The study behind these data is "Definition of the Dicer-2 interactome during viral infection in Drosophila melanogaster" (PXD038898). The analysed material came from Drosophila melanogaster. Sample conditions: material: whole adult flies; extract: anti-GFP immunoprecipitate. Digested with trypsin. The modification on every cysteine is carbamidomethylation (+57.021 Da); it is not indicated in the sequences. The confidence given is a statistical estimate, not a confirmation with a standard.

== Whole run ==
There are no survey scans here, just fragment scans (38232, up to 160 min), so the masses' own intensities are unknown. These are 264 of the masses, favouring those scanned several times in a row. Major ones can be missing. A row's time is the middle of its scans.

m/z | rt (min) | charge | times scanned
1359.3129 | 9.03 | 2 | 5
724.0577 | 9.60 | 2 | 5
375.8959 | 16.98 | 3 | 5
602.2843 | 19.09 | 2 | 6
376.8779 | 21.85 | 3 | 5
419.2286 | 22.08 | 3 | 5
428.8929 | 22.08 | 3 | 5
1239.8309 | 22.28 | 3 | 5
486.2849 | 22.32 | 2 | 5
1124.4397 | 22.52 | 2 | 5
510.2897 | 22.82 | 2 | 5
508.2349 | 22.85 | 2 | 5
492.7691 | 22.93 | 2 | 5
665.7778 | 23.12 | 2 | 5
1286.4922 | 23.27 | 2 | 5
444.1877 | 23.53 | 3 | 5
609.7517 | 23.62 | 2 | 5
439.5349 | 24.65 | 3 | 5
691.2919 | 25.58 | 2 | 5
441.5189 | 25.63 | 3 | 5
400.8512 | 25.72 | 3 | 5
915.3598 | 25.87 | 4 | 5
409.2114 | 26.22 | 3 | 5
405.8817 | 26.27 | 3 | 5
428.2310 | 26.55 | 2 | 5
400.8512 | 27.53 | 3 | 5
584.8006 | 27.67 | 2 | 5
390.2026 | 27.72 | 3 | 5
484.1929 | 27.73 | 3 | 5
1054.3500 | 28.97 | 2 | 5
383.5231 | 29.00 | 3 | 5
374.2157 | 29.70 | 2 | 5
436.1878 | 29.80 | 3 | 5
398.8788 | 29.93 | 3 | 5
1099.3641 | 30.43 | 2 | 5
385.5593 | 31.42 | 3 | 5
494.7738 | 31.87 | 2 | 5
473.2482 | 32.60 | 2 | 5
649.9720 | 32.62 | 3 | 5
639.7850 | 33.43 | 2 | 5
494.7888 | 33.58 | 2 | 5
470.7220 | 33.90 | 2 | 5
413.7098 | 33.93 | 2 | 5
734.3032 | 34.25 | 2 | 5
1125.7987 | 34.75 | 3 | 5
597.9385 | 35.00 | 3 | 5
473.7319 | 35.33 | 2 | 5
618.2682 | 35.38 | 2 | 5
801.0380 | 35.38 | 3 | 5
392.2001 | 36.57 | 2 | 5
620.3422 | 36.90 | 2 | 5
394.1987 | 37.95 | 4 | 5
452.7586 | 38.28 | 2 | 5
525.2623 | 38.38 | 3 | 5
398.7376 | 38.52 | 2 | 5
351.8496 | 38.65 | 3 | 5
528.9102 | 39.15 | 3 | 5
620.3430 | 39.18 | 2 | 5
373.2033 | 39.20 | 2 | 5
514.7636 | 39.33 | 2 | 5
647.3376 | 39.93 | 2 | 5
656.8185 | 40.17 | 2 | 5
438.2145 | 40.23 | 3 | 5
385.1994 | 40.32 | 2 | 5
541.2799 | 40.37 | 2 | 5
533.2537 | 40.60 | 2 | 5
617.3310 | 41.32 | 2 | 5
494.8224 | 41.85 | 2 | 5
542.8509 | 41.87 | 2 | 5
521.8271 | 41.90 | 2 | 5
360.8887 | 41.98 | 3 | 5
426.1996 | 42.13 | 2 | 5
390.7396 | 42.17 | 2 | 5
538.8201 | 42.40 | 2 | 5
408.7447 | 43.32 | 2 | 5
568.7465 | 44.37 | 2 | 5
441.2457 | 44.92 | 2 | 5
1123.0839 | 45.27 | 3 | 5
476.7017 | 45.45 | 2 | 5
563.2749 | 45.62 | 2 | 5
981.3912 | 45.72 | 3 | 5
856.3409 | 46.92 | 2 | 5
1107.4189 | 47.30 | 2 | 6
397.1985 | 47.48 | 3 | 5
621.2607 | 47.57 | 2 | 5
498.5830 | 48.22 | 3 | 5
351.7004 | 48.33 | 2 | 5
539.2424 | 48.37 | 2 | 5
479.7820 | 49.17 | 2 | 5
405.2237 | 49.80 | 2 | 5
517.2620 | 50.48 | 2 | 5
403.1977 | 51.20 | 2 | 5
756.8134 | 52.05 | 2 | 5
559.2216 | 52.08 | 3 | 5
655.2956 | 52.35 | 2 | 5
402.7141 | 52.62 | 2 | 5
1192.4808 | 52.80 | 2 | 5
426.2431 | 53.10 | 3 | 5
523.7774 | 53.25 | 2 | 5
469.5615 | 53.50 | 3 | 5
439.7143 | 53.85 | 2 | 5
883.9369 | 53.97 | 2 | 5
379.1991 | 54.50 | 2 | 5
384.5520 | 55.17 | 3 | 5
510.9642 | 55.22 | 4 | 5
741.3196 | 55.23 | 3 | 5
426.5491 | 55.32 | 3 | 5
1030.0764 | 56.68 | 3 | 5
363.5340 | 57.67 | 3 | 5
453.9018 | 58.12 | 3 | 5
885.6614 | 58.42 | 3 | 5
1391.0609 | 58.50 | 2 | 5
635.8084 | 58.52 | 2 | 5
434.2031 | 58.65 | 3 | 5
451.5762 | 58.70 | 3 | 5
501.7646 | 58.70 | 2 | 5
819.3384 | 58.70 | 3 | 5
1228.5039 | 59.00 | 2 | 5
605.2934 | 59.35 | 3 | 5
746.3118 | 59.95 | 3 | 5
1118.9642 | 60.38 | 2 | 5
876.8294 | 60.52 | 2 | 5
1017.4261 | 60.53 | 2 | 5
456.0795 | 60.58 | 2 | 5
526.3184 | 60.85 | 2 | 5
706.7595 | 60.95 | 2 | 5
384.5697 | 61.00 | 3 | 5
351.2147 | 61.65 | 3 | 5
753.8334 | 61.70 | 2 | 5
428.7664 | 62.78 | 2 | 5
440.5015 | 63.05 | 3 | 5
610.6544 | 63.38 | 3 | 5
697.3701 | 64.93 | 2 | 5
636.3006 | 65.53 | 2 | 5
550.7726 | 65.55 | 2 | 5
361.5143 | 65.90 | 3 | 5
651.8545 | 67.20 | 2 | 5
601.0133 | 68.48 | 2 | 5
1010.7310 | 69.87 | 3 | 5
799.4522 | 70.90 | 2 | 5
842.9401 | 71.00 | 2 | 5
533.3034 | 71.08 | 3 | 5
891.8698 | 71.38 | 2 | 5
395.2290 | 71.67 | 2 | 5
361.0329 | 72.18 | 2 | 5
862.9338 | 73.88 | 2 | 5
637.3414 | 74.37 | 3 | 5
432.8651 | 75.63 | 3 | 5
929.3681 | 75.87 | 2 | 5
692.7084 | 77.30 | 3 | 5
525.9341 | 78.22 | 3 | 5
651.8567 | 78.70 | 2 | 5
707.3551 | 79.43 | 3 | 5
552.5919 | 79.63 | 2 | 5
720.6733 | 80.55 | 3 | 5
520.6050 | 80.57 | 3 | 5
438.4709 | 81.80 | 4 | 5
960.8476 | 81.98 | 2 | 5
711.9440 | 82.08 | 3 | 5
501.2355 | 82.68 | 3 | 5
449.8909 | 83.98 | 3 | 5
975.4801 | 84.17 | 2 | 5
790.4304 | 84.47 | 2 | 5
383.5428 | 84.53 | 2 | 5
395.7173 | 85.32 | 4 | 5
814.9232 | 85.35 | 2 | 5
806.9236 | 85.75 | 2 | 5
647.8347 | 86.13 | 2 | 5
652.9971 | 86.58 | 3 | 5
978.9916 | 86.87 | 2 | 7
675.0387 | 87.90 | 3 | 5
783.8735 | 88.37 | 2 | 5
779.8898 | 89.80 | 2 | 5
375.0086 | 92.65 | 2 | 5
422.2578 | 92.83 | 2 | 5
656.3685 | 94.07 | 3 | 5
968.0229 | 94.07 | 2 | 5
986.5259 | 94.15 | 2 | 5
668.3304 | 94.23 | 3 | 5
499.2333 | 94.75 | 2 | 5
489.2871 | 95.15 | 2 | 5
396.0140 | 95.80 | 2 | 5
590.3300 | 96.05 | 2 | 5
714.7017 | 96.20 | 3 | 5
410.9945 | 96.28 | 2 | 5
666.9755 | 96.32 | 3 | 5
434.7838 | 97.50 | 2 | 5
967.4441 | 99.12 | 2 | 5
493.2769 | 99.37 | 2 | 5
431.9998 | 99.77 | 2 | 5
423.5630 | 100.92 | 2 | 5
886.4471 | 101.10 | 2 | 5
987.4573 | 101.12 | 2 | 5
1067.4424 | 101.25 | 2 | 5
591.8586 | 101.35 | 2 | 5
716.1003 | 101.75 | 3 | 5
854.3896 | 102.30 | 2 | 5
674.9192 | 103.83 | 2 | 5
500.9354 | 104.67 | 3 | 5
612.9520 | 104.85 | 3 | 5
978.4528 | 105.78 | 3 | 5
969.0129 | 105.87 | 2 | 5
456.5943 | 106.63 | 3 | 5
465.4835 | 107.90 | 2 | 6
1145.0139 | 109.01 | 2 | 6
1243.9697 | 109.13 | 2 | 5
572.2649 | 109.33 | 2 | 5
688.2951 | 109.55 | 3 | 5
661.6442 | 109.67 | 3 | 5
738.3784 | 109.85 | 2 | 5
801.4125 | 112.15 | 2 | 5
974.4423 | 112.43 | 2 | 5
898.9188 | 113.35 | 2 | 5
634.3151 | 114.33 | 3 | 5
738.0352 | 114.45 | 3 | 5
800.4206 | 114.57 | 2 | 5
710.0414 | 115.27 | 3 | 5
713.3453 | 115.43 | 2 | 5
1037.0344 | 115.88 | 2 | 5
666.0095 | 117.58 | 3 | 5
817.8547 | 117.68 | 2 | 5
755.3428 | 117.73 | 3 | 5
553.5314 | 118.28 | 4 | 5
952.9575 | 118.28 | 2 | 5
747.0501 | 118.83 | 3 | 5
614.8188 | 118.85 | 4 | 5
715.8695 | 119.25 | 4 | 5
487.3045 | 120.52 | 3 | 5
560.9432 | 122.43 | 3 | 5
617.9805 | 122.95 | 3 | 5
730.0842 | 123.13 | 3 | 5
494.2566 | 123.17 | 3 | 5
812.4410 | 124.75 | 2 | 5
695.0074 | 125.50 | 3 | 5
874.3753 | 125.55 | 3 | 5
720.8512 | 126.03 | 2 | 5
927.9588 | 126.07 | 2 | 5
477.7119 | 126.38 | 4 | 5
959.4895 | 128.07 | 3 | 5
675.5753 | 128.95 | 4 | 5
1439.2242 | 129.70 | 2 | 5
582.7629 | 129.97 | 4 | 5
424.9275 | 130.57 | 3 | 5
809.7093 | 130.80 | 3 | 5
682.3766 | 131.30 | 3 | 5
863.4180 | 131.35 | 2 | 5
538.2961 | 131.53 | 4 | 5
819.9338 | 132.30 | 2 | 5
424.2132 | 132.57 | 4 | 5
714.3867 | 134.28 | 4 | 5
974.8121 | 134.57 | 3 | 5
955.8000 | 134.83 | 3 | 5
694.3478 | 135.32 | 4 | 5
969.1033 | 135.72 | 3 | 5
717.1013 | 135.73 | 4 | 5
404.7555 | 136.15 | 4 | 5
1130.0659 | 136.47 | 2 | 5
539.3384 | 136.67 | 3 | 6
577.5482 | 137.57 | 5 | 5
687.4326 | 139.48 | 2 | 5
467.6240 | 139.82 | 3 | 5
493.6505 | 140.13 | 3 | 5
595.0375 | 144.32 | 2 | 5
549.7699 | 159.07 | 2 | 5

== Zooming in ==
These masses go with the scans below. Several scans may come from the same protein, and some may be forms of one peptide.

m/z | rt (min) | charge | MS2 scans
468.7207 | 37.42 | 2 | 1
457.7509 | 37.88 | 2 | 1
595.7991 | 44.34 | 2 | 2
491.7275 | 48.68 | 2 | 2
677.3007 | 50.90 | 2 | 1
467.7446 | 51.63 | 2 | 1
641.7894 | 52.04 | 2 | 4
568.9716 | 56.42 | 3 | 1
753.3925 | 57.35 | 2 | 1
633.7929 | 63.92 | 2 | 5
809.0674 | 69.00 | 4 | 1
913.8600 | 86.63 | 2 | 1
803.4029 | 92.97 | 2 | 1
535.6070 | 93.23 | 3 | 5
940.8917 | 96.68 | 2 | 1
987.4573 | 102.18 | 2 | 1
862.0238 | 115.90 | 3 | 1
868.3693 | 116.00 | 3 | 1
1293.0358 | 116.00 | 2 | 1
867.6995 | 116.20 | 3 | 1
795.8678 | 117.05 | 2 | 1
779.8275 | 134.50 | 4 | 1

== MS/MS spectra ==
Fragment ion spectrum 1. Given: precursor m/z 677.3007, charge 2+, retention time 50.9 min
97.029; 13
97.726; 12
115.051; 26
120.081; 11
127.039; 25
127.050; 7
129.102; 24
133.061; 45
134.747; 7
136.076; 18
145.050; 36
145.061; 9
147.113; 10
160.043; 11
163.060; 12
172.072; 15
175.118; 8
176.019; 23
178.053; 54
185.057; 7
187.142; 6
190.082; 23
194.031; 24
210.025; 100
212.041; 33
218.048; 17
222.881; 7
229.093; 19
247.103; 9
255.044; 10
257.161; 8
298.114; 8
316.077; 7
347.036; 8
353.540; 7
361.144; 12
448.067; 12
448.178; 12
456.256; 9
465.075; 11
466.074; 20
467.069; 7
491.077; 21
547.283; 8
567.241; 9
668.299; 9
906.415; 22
Annotation: 133.061 y2+, 190.082 y3+, 247.103 y4+, 361.144 y6+, 448.178 y7+, 257.161 b2+, 906.415 b7+, 115.051 y2-H2O+, 172.072 y3-H2O+, 229.093 y4-H2O+, 668.299 parent-H2O++, 136.076 immonium Y
Shortlist:
1. KQYEDELSGGGGGG	90%

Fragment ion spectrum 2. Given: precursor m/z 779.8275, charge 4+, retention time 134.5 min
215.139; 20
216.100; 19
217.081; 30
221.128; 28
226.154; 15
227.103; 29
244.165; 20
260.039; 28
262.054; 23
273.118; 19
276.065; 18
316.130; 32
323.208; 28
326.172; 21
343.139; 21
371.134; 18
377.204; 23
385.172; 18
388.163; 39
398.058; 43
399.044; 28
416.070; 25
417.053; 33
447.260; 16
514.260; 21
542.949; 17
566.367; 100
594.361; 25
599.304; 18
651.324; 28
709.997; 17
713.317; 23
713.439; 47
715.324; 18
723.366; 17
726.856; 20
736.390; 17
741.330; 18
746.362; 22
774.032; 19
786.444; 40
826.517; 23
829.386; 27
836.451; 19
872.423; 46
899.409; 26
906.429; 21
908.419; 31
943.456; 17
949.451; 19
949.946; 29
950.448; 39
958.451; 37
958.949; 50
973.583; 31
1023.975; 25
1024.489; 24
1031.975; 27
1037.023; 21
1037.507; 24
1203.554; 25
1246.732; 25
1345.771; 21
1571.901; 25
Annotation: -
Shortlist: no peptide assigned

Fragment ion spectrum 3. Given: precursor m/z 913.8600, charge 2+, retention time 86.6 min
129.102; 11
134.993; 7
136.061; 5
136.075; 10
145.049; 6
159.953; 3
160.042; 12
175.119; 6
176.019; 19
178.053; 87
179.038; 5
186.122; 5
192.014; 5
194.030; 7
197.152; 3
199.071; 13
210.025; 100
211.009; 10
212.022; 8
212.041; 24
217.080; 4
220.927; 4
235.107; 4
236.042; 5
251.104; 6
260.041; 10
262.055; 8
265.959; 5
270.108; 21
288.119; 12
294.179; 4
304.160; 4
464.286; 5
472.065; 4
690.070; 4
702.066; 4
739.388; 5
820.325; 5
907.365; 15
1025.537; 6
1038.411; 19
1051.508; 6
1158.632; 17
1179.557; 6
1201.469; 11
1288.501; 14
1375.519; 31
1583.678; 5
Annotation: 175.119 y1+, 304.160 y2+, 820.325 y6+, 907.365 y7+, 1038.411 y8+, 1201.469 y9+, 1288.501 y10+, 1375.519 y11+, 217.080 b2+, 288.119 b3+, 199.071 b2-H2O+, 270.108 b3-H2O+, 136.075 immonium Y
Shortlist:
1. DTAYSSYMSEEEEER at M+1	99%

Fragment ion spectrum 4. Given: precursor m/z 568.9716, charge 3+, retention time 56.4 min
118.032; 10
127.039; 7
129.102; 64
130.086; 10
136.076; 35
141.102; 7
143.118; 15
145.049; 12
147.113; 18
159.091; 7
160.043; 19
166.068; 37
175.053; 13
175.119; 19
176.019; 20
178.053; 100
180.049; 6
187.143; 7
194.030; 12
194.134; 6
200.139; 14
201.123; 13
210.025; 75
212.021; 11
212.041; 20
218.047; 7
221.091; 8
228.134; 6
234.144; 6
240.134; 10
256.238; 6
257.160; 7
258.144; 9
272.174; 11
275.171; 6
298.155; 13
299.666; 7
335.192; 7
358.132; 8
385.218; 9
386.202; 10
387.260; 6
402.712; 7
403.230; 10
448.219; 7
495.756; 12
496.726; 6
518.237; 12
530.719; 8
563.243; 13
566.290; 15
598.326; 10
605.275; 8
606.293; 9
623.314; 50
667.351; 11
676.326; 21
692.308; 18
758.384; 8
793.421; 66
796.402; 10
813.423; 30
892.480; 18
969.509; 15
Annotation: 147.113 y1+, 275.171 y2+, 403.230 y3+, 566.290 y4+, 623.314 y5+, 793.421 y7+, 892.480 y8+, 200.139 b2+, 598.326 b6+, 299.666 b6++, 813.423 b8+, 969.509 b10+, 129.102 y1-H2O+, 130.086 y1-NH3+, 257.160 y2-H2O+, 258.144 y2-NH3+, 385.218 y3-H2O+, 386.202 y3-NH3+, 606.293 y5-NH3+, 141.102 b3-H2O++, 667.351 b7-H2O+, 796.402 b8-NH3+, 228.134 int GLG, 136.076 immonium Y
Shortlist:
1. AKVNNASQVGLGYQQK	99%

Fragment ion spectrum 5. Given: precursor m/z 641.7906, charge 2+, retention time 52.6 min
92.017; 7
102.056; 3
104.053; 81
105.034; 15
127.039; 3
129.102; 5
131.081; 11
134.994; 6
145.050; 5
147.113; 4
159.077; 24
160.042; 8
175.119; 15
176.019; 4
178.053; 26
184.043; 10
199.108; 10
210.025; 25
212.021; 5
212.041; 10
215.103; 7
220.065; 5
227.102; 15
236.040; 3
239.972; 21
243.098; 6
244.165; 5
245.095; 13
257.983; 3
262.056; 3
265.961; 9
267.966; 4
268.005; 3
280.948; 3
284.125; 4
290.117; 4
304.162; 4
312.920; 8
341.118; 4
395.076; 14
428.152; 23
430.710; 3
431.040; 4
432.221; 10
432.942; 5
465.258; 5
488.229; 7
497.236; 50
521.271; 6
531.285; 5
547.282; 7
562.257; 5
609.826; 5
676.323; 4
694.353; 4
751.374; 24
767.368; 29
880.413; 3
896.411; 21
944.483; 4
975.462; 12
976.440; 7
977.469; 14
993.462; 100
Annotation: 175.119 y1+, 304.162 y2+, 432.221 y3+, 531.285 y4+, 694.353 y5+, 751.374 y6+, 880.413 y7+, 993.462 y8+, 497.236 y8++, 159.077 b2+, 290.117 b3+, 975.462 y8-H2O+, 976.440 y8-NH3+, 488.229 y8-H2O++, 131.081 a2+, 215.103 int P[+15.9949]E-CO, 243.098 int P[+15.9949]E, 245.095 int MP[+15.9949], 102.056 immonium E, 104.053 immonium M
Shortlist:
1. SAMP[+15.9949]EGYVQER	99%

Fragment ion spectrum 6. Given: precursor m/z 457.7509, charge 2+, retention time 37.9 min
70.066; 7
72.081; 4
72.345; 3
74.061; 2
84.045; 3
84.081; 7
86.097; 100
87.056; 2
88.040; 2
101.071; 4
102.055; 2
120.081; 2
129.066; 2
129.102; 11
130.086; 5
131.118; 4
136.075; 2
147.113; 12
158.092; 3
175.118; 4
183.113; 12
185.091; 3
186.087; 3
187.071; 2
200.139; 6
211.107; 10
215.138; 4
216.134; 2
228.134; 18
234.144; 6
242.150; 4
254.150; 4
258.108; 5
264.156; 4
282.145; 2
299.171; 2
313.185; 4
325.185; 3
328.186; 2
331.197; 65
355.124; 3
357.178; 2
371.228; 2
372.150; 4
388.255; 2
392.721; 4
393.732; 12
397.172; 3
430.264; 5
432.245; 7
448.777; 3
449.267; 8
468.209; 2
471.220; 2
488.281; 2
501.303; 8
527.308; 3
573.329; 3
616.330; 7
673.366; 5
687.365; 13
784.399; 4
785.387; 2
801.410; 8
Annotation: 147.113 y1+, 234.144 y2+, 331.197 y3+, 430.264 y4+, 501.303 y5+, 616.330 y6+, 687.365 y7+, 801.410 y8+, 228.134 b2+, 299.171 b3+, 129.102 y1-H2O+, 130.086 y1-NH3+, 216.134 y2-H2O+, 313.185 y3-H2O+, 242.150 y5-H2O++, 211.107 b2-NH3+, 282.145 b3-NH3+, 397.172 b4-NH3+, 468.209 b5-NH3+, 200.139 a2+, 158.092 int NA-CO, 185.091 int PS, 186.087 int NA, 187.071 int AD, 258.108 int ADA, 357.178 int ADAV, 372.150 int NADA, 70.066 immonium P, 72.081 immonium V, 84.081 immonium K-NH3, 86.097 immonium L/I, 87.056 immonium N, 88.040 immonium D
Shortlist:
1. LNADAVPSK	99%

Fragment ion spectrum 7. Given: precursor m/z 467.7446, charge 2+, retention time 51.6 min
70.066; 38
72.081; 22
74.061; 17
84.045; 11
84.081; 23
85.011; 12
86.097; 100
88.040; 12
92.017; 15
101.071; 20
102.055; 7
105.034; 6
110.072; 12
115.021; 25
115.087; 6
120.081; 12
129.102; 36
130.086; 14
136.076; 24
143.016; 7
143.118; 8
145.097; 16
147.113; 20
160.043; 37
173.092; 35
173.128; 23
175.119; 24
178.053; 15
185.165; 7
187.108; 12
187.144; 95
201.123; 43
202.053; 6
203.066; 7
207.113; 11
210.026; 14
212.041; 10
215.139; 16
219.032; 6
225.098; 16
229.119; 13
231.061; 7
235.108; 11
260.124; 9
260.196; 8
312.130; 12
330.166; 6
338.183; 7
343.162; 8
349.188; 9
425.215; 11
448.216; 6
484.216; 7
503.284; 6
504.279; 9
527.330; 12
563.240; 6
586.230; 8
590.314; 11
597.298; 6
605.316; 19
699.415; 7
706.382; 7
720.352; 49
Annotation: 175.119 y1+, 504.279 y4+, 720.352 y6+, 215.139 b2+, 330.166 b3+, 74.061 a1+, 187.144 a2+, 84.045 immonium E-H2O, 86.097 immonium L/I, 88.040 immonium D, 102.055 immonium E
Shortlist:
1. TLDTSLER	95%

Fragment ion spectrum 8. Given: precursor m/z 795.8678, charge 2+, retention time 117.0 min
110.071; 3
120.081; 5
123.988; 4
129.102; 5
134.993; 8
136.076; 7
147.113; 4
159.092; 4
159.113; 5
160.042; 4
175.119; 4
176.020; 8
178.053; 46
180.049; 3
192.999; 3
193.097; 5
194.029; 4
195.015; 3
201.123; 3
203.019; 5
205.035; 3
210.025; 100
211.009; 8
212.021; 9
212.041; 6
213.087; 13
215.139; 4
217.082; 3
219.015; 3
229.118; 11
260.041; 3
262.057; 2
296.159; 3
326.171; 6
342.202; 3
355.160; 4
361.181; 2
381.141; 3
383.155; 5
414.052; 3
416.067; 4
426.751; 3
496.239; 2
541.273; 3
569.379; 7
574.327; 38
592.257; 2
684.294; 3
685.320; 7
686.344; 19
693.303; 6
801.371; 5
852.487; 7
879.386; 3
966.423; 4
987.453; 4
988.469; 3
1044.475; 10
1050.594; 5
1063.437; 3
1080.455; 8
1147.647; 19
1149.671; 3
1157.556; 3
Annotation: 175.119 y1+, 361.181 y3+, 686.344 y6+, 801.371 y7+, 987.453 y8+, 1044.475 y9+, 1157.556 y10+, 685.320 y12++, 193.097 a2+, 136.076 immonium Y, 159.092 immonium W
Shortlist:
1. GYPDLGWDPVEGER at M+1	90%

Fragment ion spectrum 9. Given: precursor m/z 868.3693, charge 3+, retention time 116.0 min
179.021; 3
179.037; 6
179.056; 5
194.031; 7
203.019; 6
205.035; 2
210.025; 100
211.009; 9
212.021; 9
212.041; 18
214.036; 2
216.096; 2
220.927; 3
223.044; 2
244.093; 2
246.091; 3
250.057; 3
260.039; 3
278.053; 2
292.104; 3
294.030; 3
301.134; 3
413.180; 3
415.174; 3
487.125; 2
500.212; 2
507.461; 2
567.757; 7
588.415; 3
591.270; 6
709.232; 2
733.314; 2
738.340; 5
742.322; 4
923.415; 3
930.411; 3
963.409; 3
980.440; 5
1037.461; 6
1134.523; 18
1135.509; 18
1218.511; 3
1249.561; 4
Annotation: 591.270 y5+, 738.340 y6+, 923.415 y8+, 980.440 y9+, 1037.461 y10+, 1134.523 y11+, 567.757 y11++, 246.091 b3+, 963.409 y9-NH3+
Shortlist:
1. MGGMNM[+15.9949]SPWESQNPGGGQFGNNMR at M+3	40%
2. MGGM[+15.9949]NMSPWESQNPGGGQFGNNMR at M+3	25%
3. MGGMNMSPW[+15.9949]ESQNPGGGQFGNNMR at M+3	5%
4. MGGMNM[+15.9949]SPWESQN[+0.9840]PGGGQFGNNMR at M+2	5%
5. anything else	25%

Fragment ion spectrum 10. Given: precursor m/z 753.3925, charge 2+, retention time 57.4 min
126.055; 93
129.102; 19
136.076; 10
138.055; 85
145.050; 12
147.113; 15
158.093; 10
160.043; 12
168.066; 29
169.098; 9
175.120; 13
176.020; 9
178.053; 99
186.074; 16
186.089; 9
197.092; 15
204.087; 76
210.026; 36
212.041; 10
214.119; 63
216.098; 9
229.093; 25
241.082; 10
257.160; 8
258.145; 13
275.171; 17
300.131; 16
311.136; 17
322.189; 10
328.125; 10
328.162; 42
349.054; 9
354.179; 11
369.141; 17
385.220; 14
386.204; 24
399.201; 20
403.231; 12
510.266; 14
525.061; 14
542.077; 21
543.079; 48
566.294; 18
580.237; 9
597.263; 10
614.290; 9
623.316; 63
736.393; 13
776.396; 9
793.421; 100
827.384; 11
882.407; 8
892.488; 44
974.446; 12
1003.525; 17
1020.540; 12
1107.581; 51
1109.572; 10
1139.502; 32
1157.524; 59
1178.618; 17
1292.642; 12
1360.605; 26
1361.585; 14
Relative to scan 4, this peptide measures about 199.12 Da lighter. The peaks in common include that scan's y1+, y2+, y3+, y4+, y5+, y7+ and y8+. Moved by the same mass: that scan's b6+ to 399.201 (b4+ here), b8+ to 614.290 (b6+ here).
Annotation: 147.113 y1+, 275.171 y2+, 403.231 y3+, 566.294 y4+, 623.316 y5+, 736.393 y6+, 793.421 y7+, 892.488 y8+, 1020.540 y9+, 1107.581 y10+, 1178.618 y11+, 214.119 b2+, 328.162 b3+, 399.201 b4+, 614.290 b6+, 129.102 y1-H2O+, 257.160 y2-H2O+, 258.145 y2-NH3+, 385.220 y3-H2O+, 386.204 y3-NH3+, 776.396 y7-NH3+, 1003.525 y9-NH3+, 197.092 b2-NH3+, 311.136 b3-NH3+, 597.263 b6-NH3+, 300.131 int NNA, 136.076 immonium Y
Shortlist:
1. VNNASQVGLGYQQK	99%

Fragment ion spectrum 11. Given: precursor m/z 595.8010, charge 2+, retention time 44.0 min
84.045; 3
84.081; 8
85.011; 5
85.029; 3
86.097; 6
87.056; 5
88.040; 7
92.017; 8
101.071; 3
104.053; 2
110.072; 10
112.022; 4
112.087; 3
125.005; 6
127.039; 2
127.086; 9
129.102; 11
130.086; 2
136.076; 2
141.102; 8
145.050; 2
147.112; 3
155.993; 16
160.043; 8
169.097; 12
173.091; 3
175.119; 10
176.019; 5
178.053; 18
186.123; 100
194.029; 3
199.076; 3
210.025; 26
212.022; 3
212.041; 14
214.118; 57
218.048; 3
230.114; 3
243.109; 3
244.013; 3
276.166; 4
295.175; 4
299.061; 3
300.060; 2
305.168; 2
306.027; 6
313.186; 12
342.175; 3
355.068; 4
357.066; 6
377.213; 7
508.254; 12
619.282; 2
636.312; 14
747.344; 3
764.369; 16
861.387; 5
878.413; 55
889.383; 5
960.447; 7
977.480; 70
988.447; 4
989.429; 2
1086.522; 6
Annotation: 175.119 y1+, 276.166 y2+, 377.213 y3+, 508.254 y4+, 636.312 y5+, 764.369 y6+, 878.413 y7+, 977.480 y8+, 214.118 b2+, 313.186 b3+, 619.282 y5-NH3+, 747.344 y6-NH3+, 861.387 y7-NH3+, 960.447 y8-NH3+, 295.175 b3-H2O+, 87.056 a1+, 186.123 a2+, 243.109 int NQ, 342.175 int VNQ, 84.045 immonium Q-NH3, 101.071 immonium Q, 104.053 immonium M, 112.087 immonium R-NH3
Shortlist:
1. NVVNQQMTTR	99%

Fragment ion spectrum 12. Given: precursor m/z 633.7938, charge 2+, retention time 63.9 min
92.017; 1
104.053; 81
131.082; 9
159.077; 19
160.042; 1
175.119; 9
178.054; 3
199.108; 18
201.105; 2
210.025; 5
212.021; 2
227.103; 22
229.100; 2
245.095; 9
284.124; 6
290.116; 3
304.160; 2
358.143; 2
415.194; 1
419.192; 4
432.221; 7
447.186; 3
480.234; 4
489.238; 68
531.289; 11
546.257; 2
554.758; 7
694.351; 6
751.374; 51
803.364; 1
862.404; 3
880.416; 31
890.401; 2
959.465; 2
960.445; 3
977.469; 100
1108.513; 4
Against scan 5, the neutral mass is about 15.99 Da lighter. Shared peaks include that scan's b3+, y1+, y2+, y3+, y4+, y5+, y6+ and y7+. Shifted by that mass, divided by the ion's charge: that scan's y8+ to 977.469, y8++ to 489.238.
Annotation: 175.119 y1+, 304.160 y2+, 432.221 y3+, 531.289 y4+, 694.351 y5+, 751.374 y6+, 880.416 y7+, 977.469 y8+, 489.238 y8++, 1108.513 y9+, 554.758 y9++, 159.077 b2+, 290.116 b3+, 415.194 y3-NH3+, 862.404 y7-H2O+, 959.465 y8-H2O+, 960.445 y8-NH3+, 480.234 y8-H2O++, 131.082 a2+, 199.108 int PE-CO, 201.105 int MP-CO, 227.103 int PE, 229.100 int MP, 284.124 int PEG, 358.143 int MPE, 447.186 int PEGY, 546.257 int PEGYV, 104.053 immonium M
Shortlist:
1. SAMPEGYVQER	99%

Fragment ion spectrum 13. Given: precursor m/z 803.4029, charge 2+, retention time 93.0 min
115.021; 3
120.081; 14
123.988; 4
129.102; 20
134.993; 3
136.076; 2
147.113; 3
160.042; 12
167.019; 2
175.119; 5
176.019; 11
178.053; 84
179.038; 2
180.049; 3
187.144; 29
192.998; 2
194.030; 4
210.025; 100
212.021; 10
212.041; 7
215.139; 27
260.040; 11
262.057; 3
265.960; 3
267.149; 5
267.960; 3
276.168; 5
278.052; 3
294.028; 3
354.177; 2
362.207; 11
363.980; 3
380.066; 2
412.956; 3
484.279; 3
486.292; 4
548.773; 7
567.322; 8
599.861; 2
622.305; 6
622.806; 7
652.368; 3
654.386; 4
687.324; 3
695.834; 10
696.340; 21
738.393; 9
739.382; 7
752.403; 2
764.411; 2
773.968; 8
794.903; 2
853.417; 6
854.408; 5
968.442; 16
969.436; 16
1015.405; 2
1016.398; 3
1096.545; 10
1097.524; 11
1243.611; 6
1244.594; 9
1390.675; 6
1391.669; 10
Annotation: 175.119 y1+, 276.168 y2+, 567.322 y4+, 739.382 y6+, 854.408 y7+, 969.436 y8+, 1097.524 y9+, 1244.594 y10+, 622.806 y10++, 1391.669 y11+, 696.340 y11++, 215.139 b2+, 362.207 b3+, 752.403 b6+, 687.324 y11-H2O++, 187.144 a2+, 794.903 parent-NH3++, 120.081 immonium F, 136.076 immonium Y
Shortlist:
1. TIFFKDDGN[+0.9840]YKTR	75%
2. TIFFKDDGNYKTR at M+1	15%

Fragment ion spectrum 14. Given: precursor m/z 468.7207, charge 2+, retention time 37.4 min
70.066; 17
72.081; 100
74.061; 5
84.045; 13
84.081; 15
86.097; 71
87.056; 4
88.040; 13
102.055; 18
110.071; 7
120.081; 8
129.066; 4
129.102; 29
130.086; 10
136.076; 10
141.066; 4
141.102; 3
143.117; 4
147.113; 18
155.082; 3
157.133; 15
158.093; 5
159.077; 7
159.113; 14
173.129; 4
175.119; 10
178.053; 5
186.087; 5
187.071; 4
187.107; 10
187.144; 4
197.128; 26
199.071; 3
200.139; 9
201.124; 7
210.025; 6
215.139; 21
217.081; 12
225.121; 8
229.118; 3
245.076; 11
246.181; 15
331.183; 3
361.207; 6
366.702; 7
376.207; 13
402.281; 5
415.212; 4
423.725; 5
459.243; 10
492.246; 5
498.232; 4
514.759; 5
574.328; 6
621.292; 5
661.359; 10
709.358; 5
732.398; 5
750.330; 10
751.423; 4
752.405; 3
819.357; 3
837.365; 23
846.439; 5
Annotation: 147.113 y1+, 246.181 y2+, 361.207 y3+, 492.246 y4+, 621.292 y5+, 750.330 y6+, 837.365 y7+, 187.107 b2+, 129.102 y1-H2O+, 130.086 y1-NH3+, 819.357 y7-H2O+, 159.113 a2+, 72.081 immonium V, 84.045 immonium E-H2O, 84.081 immonium K-NH3, 88.040 immonium D, 102.055 immonium E
Shortlist:
1. VSEEMDVK	99%

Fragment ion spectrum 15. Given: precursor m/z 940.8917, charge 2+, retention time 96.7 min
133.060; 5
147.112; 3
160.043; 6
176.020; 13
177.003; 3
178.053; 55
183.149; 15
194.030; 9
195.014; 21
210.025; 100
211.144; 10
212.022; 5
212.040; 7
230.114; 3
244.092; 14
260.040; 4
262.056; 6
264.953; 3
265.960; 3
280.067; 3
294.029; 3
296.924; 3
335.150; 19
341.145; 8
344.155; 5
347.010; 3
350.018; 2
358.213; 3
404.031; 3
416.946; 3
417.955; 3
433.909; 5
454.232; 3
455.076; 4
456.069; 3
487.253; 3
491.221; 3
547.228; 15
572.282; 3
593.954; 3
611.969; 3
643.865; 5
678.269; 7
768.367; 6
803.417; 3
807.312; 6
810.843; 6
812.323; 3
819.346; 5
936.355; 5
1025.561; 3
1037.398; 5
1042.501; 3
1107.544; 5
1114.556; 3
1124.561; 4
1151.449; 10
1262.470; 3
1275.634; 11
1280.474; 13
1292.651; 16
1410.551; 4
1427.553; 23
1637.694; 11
Annotation: 335.150 y2+, 547.228 y4+, 678.269 y5+, 807.312 y6+, 936.355 y7+, 1037.398 y8+, 1151.449 y9+, 1280.474 y10+, 1427.553 y11+, 1637.694 y13+, 819.346 y13++, 244.092 b2+, 341.145 b3+, 454.232 b4+, 1262.470 y10-H2O+, 810.843 y13-NH3++, 358.213 int PIF, 487.253 int PIFE
Shortlist:
1. DQPIFENTEEMPDCR	99%

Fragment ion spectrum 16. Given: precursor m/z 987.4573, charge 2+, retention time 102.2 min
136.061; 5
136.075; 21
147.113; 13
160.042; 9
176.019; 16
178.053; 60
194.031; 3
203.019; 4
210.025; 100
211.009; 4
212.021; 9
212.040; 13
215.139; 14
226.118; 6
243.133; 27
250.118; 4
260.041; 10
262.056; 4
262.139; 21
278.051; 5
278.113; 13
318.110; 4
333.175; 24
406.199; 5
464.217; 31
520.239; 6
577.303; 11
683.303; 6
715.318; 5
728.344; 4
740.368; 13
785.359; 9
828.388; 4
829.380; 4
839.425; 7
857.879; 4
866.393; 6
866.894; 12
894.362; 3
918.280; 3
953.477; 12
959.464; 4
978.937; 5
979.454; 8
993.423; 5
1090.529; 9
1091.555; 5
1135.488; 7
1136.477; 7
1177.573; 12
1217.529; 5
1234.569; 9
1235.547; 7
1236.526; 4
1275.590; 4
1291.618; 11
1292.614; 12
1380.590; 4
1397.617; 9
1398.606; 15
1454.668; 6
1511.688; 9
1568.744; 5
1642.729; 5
Annotation: 147.113 y1+, 262.139 y2+, 333.175 y3+, 464.217 y4+, 577.303 y5+, 740.368 y6+, 839.425 y7+, 953.477 y8+, 1090.529 y9+, 1177.573 y10+, 1291.618 y11+, 1454.668 y12+, 1568.744 y13+, 866.393 y14++, 243.133 b2+, 406.199 b3+, 520.239 b4+, 683.303 b5+, 1135.488 b9+, 1234.569 b10+, 1397.617 b11+, 857.879 y14-NH3++, 1217.529 b10-NH3+, 1380.590 b11-NH3+, 215.139 a2+, 978.937 parent-NH3++, 250.118 int YN-CO, 278.113 int YN, 318.110 int MAD, 136.075 immonium Y, 866.894 y14++ iso1, 1292.614 y11+ iso1
Shortlist:
1. LEYNYNSHNVYIMADK	99%

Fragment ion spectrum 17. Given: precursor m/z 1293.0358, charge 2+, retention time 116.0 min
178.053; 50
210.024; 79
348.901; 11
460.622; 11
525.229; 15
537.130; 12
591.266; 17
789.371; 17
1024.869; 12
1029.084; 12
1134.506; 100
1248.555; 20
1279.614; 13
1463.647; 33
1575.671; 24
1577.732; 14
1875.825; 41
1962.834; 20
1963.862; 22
Annotation: 591.266 y5+, 1134.506 y11+, 1248.555 y12+, 1463.647 y14+, 1875.825 y17+, 1962.834 y18+, 1575.671 y15-NH3+
Shortlist:
1. MGGMNMSPWESQNPGGGQFGNNMR at M+1	90%

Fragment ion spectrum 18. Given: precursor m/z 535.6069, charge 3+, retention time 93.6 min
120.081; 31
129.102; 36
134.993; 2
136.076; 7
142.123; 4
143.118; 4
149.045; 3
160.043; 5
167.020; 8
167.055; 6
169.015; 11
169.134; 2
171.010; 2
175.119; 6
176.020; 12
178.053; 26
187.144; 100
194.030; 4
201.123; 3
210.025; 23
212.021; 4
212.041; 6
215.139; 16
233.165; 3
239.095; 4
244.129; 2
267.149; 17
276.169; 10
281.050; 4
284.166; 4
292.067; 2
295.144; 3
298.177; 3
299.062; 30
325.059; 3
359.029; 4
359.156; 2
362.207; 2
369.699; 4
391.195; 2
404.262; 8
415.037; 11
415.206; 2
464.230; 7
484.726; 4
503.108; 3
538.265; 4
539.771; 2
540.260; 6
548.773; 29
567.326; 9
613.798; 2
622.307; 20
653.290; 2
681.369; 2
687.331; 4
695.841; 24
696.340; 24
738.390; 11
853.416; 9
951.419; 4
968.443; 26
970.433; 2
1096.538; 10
Annotation: 175.119 y1+, 276.169 y2+, 404.262 y3+, 567.326 y4+, 284.166 y4++, 681.369 y5+, 738.390 y6+, 369.699 y6++, 853.416 y7+, 968.443 y8+, 484.726 y8++, 1096.538 y9+, 548.773 y9++, 622.307 y10++, 415.206 y10+++, 695.841 y11++, 464.230 y11+++, 215.139 b2+, 362.207 b3+, 951.419 y8-NH3+, 539.771 y9-H2O++, 540.260 y9-NH3++, 613.798 y10-NH3++, 687.331 y11-NH3++, 187.144 a2+, 244.129 int KD, 267.149 int FF-CO, 295.144 int FF, 359.156 int KDD, 391.195 int FKD, 538.265 int FFKD, 120.081 immonium F, 136.076 immonium Y, 696.340 y11++ iso1
Shortlist:
1. TIFFKDDGNYKTR	99%

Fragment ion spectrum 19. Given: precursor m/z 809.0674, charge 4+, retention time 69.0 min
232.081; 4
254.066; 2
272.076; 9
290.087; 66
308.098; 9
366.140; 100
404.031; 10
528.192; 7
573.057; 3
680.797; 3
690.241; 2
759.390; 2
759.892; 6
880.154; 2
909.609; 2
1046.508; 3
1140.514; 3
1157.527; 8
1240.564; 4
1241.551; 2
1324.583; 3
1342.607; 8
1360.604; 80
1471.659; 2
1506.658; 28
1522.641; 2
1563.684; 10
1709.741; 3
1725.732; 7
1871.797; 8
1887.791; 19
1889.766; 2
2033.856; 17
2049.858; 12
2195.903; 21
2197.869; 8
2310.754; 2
Annotation: -
Shortlist: not identified

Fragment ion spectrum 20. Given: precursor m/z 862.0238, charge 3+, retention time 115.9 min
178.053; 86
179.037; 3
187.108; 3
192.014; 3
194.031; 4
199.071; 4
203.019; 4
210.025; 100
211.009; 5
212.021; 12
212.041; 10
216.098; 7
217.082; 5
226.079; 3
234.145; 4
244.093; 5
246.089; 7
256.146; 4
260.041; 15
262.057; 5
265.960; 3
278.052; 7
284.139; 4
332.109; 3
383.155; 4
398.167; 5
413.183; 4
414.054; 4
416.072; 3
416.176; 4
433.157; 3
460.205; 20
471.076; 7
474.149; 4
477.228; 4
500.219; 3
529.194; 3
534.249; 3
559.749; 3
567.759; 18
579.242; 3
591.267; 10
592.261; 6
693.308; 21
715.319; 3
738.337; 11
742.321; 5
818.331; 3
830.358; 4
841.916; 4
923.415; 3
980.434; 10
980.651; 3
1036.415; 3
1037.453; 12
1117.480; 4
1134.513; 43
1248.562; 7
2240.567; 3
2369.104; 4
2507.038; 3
Annotation: 534.249 y4+, 591.267 y5+, 738.337 y6+, 923.415 y8+, 980.434 y9+, 1037.453 y10+, 1134.513 y11+, 567.759 y11++, 1248.562 y12+, 246.089 b3+, 1117.480 y11-NH3+, 474.149 b5-NH3+, 413.183 int PWE
Shortlist:
1. MGGMNMSPWESQNPGGGQFGNNMR	90%

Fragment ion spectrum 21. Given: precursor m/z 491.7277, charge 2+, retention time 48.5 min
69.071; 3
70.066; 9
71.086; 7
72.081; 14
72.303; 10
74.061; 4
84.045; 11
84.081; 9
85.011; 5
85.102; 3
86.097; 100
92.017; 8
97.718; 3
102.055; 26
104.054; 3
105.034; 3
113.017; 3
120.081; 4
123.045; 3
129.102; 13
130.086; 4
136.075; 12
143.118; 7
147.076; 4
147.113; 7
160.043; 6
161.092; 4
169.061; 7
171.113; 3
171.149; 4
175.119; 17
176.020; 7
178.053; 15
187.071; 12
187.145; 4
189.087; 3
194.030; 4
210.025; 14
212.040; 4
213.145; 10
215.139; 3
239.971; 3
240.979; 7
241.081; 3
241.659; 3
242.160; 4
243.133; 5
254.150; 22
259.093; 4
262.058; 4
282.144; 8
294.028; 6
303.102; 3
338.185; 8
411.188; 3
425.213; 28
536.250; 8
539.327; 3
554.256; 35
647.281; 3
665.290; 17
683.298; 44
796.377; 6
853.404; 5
Annotation: 175.119 y1+, 338.185 y2+, 425.213 y3+, 554.256 y4+, 683.298 y5+, 796.377 y6+, 853.404 y7+, 187.071 b2+, 536.250 y4-H2O+, 665.290 y5-H2O+, 169.061 b2-H2O+, 282.144 b3-H2O+, 411.188 b4-H2O+, 102.055 a1+, 143.118 int GI-CO, 171.113 int GI, 215.139 int IE-CO, 241.081 int EE-H2O, 243.133 int IE, 259.093 int EE, 84.045 immonium E-H2O, 86.097 immonium L/I, 136.075 immonium Y
Shortlist:
1. EGIEESYR	99%

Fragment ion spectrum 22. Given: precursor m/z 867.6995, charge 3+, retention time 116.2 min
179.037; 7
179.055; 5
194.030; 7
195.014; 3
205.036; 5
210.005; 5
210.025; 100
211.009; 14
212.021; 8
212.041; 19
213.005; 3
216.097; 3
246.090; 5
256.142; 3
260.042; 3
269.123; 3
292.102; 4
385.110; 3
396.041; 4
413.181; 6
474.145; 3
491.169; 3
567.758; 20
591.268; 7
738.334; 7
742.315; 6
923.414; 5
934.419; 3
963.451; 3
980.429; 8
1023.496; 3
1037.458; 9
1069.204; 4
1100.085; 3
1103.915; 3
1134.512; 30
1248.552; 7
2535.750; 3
Annotation: 591.268 y5+, 738.334 y6+, 923.414 y8+, 980.429 y9+, 1037.458 y10+, 1134.512 y11+, 567.758 y11++, 1248.552 y12+, 246.090 b3+, 491.169 b5+, 474.145 b5-NH3+, 269.123 int NPG, 413.181 int PWE, 742.315 int PWESQN
Shortlist:
1. MGGMNM[+15.9949]SPWESQNPGGGQFGNNMR at M+1	60%
2. MGGMNMSPW[+15.9949]ESQNPGGGQFGNNMR at M+1	20%
3. MGGMNMSP[+15.9949]WESQNPGGGQFGNNMR at M+1	10%
4. anything else	10%

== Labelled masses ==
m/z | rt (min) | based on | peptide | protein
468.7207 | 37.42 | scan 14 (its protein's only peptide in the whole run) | VSEEMDVK | Dhx15 (rests on one peptide)
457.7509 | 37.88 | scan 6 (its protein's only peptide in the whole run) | LNADAVPSK | T (rests on one peptide)
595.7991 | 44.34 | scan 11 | NVVNQQMTTR | RyR
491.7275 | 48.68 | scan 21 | EGIEESYR | Pep
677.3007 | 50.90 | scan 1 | KQYEDELSGGGGGG | RyR
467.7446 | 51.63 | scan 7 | TLDTSLER | RyR
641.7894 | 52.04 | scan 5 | SAMP[+15.9949]EGYVQER | GFP
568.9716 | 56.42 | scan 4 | AKVNNASQVGLGYQQK | porin
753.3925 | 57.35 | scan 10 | VNNASQVGLGYQQK | porin
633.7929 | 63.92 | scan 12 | SAMPEGYVQER | GFP
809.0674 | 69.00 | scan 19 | unknown | -
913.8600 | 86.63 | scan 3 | DTAYSSYMSEEEEER at M+1 | RyR
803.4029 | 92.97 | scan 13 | TIFFKDDGN[+0.9840]YKTR (uncertain) | GFP
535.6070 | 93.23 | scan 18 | TIFFKDDGNYKTR | GFP
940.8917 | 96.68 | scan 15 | DQPIFENTEEMPDCR | RyR
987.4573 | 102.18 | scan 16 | LEYNYNSHNVYIMADK | GFP
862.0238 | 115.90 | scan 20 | MGGMNMSPWESQNPGGGQFGNNMR | Pep
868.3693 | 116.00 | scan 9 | MGGMNM[+15.9949]SPWESQNPGGGQFGNNMR at M+3 (only a guess) | Pep, if the peptide is right
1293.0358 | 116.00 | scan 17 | MGGMNMSPWESQNPGGGQFGNNMR at M+1 | Pep
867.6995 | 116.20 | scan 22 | MGGMNM[+15.9949]SPWESQNPGGGQFGNNMR at M+1 (site uncertain) | Pep
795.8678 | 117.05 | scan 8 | GYPDLGWDPVEGER at M+1 | RyR
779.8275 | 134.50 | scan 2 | unknown | -

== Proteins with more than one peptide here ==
- Scans 1, 3, 7, 8, 11 and 15: 6 peptides of Ryanodine receptor (RyR, Q24498). These scans cover residues 1249-1263, 1455-1462, 1471-1480, 2405-2418, 4394-4408 and 5114-5127 of its 5127 residues.
- Scans 4 and 10: 2 peptides of Voltage-dependent anion-selective channel (porin, Q94920). These scans cover residues 234-249 of its 282 residues.
- Scans 5, 12, 13, 16 and 18: 3 peptides of Green fluorescent protein (GFP, P42212, Aequorea victoria). These scans cover residues 86-109 and 141-156 of its 238 residues.
- Scans 17, 20, 21 and 22: 2 peptides of Zinc finger protein on ecdysone puffs (Pep, P41073). These scans cover residues 52-75 and 245-252 of its 716 residues. Scan 9 may belong here too.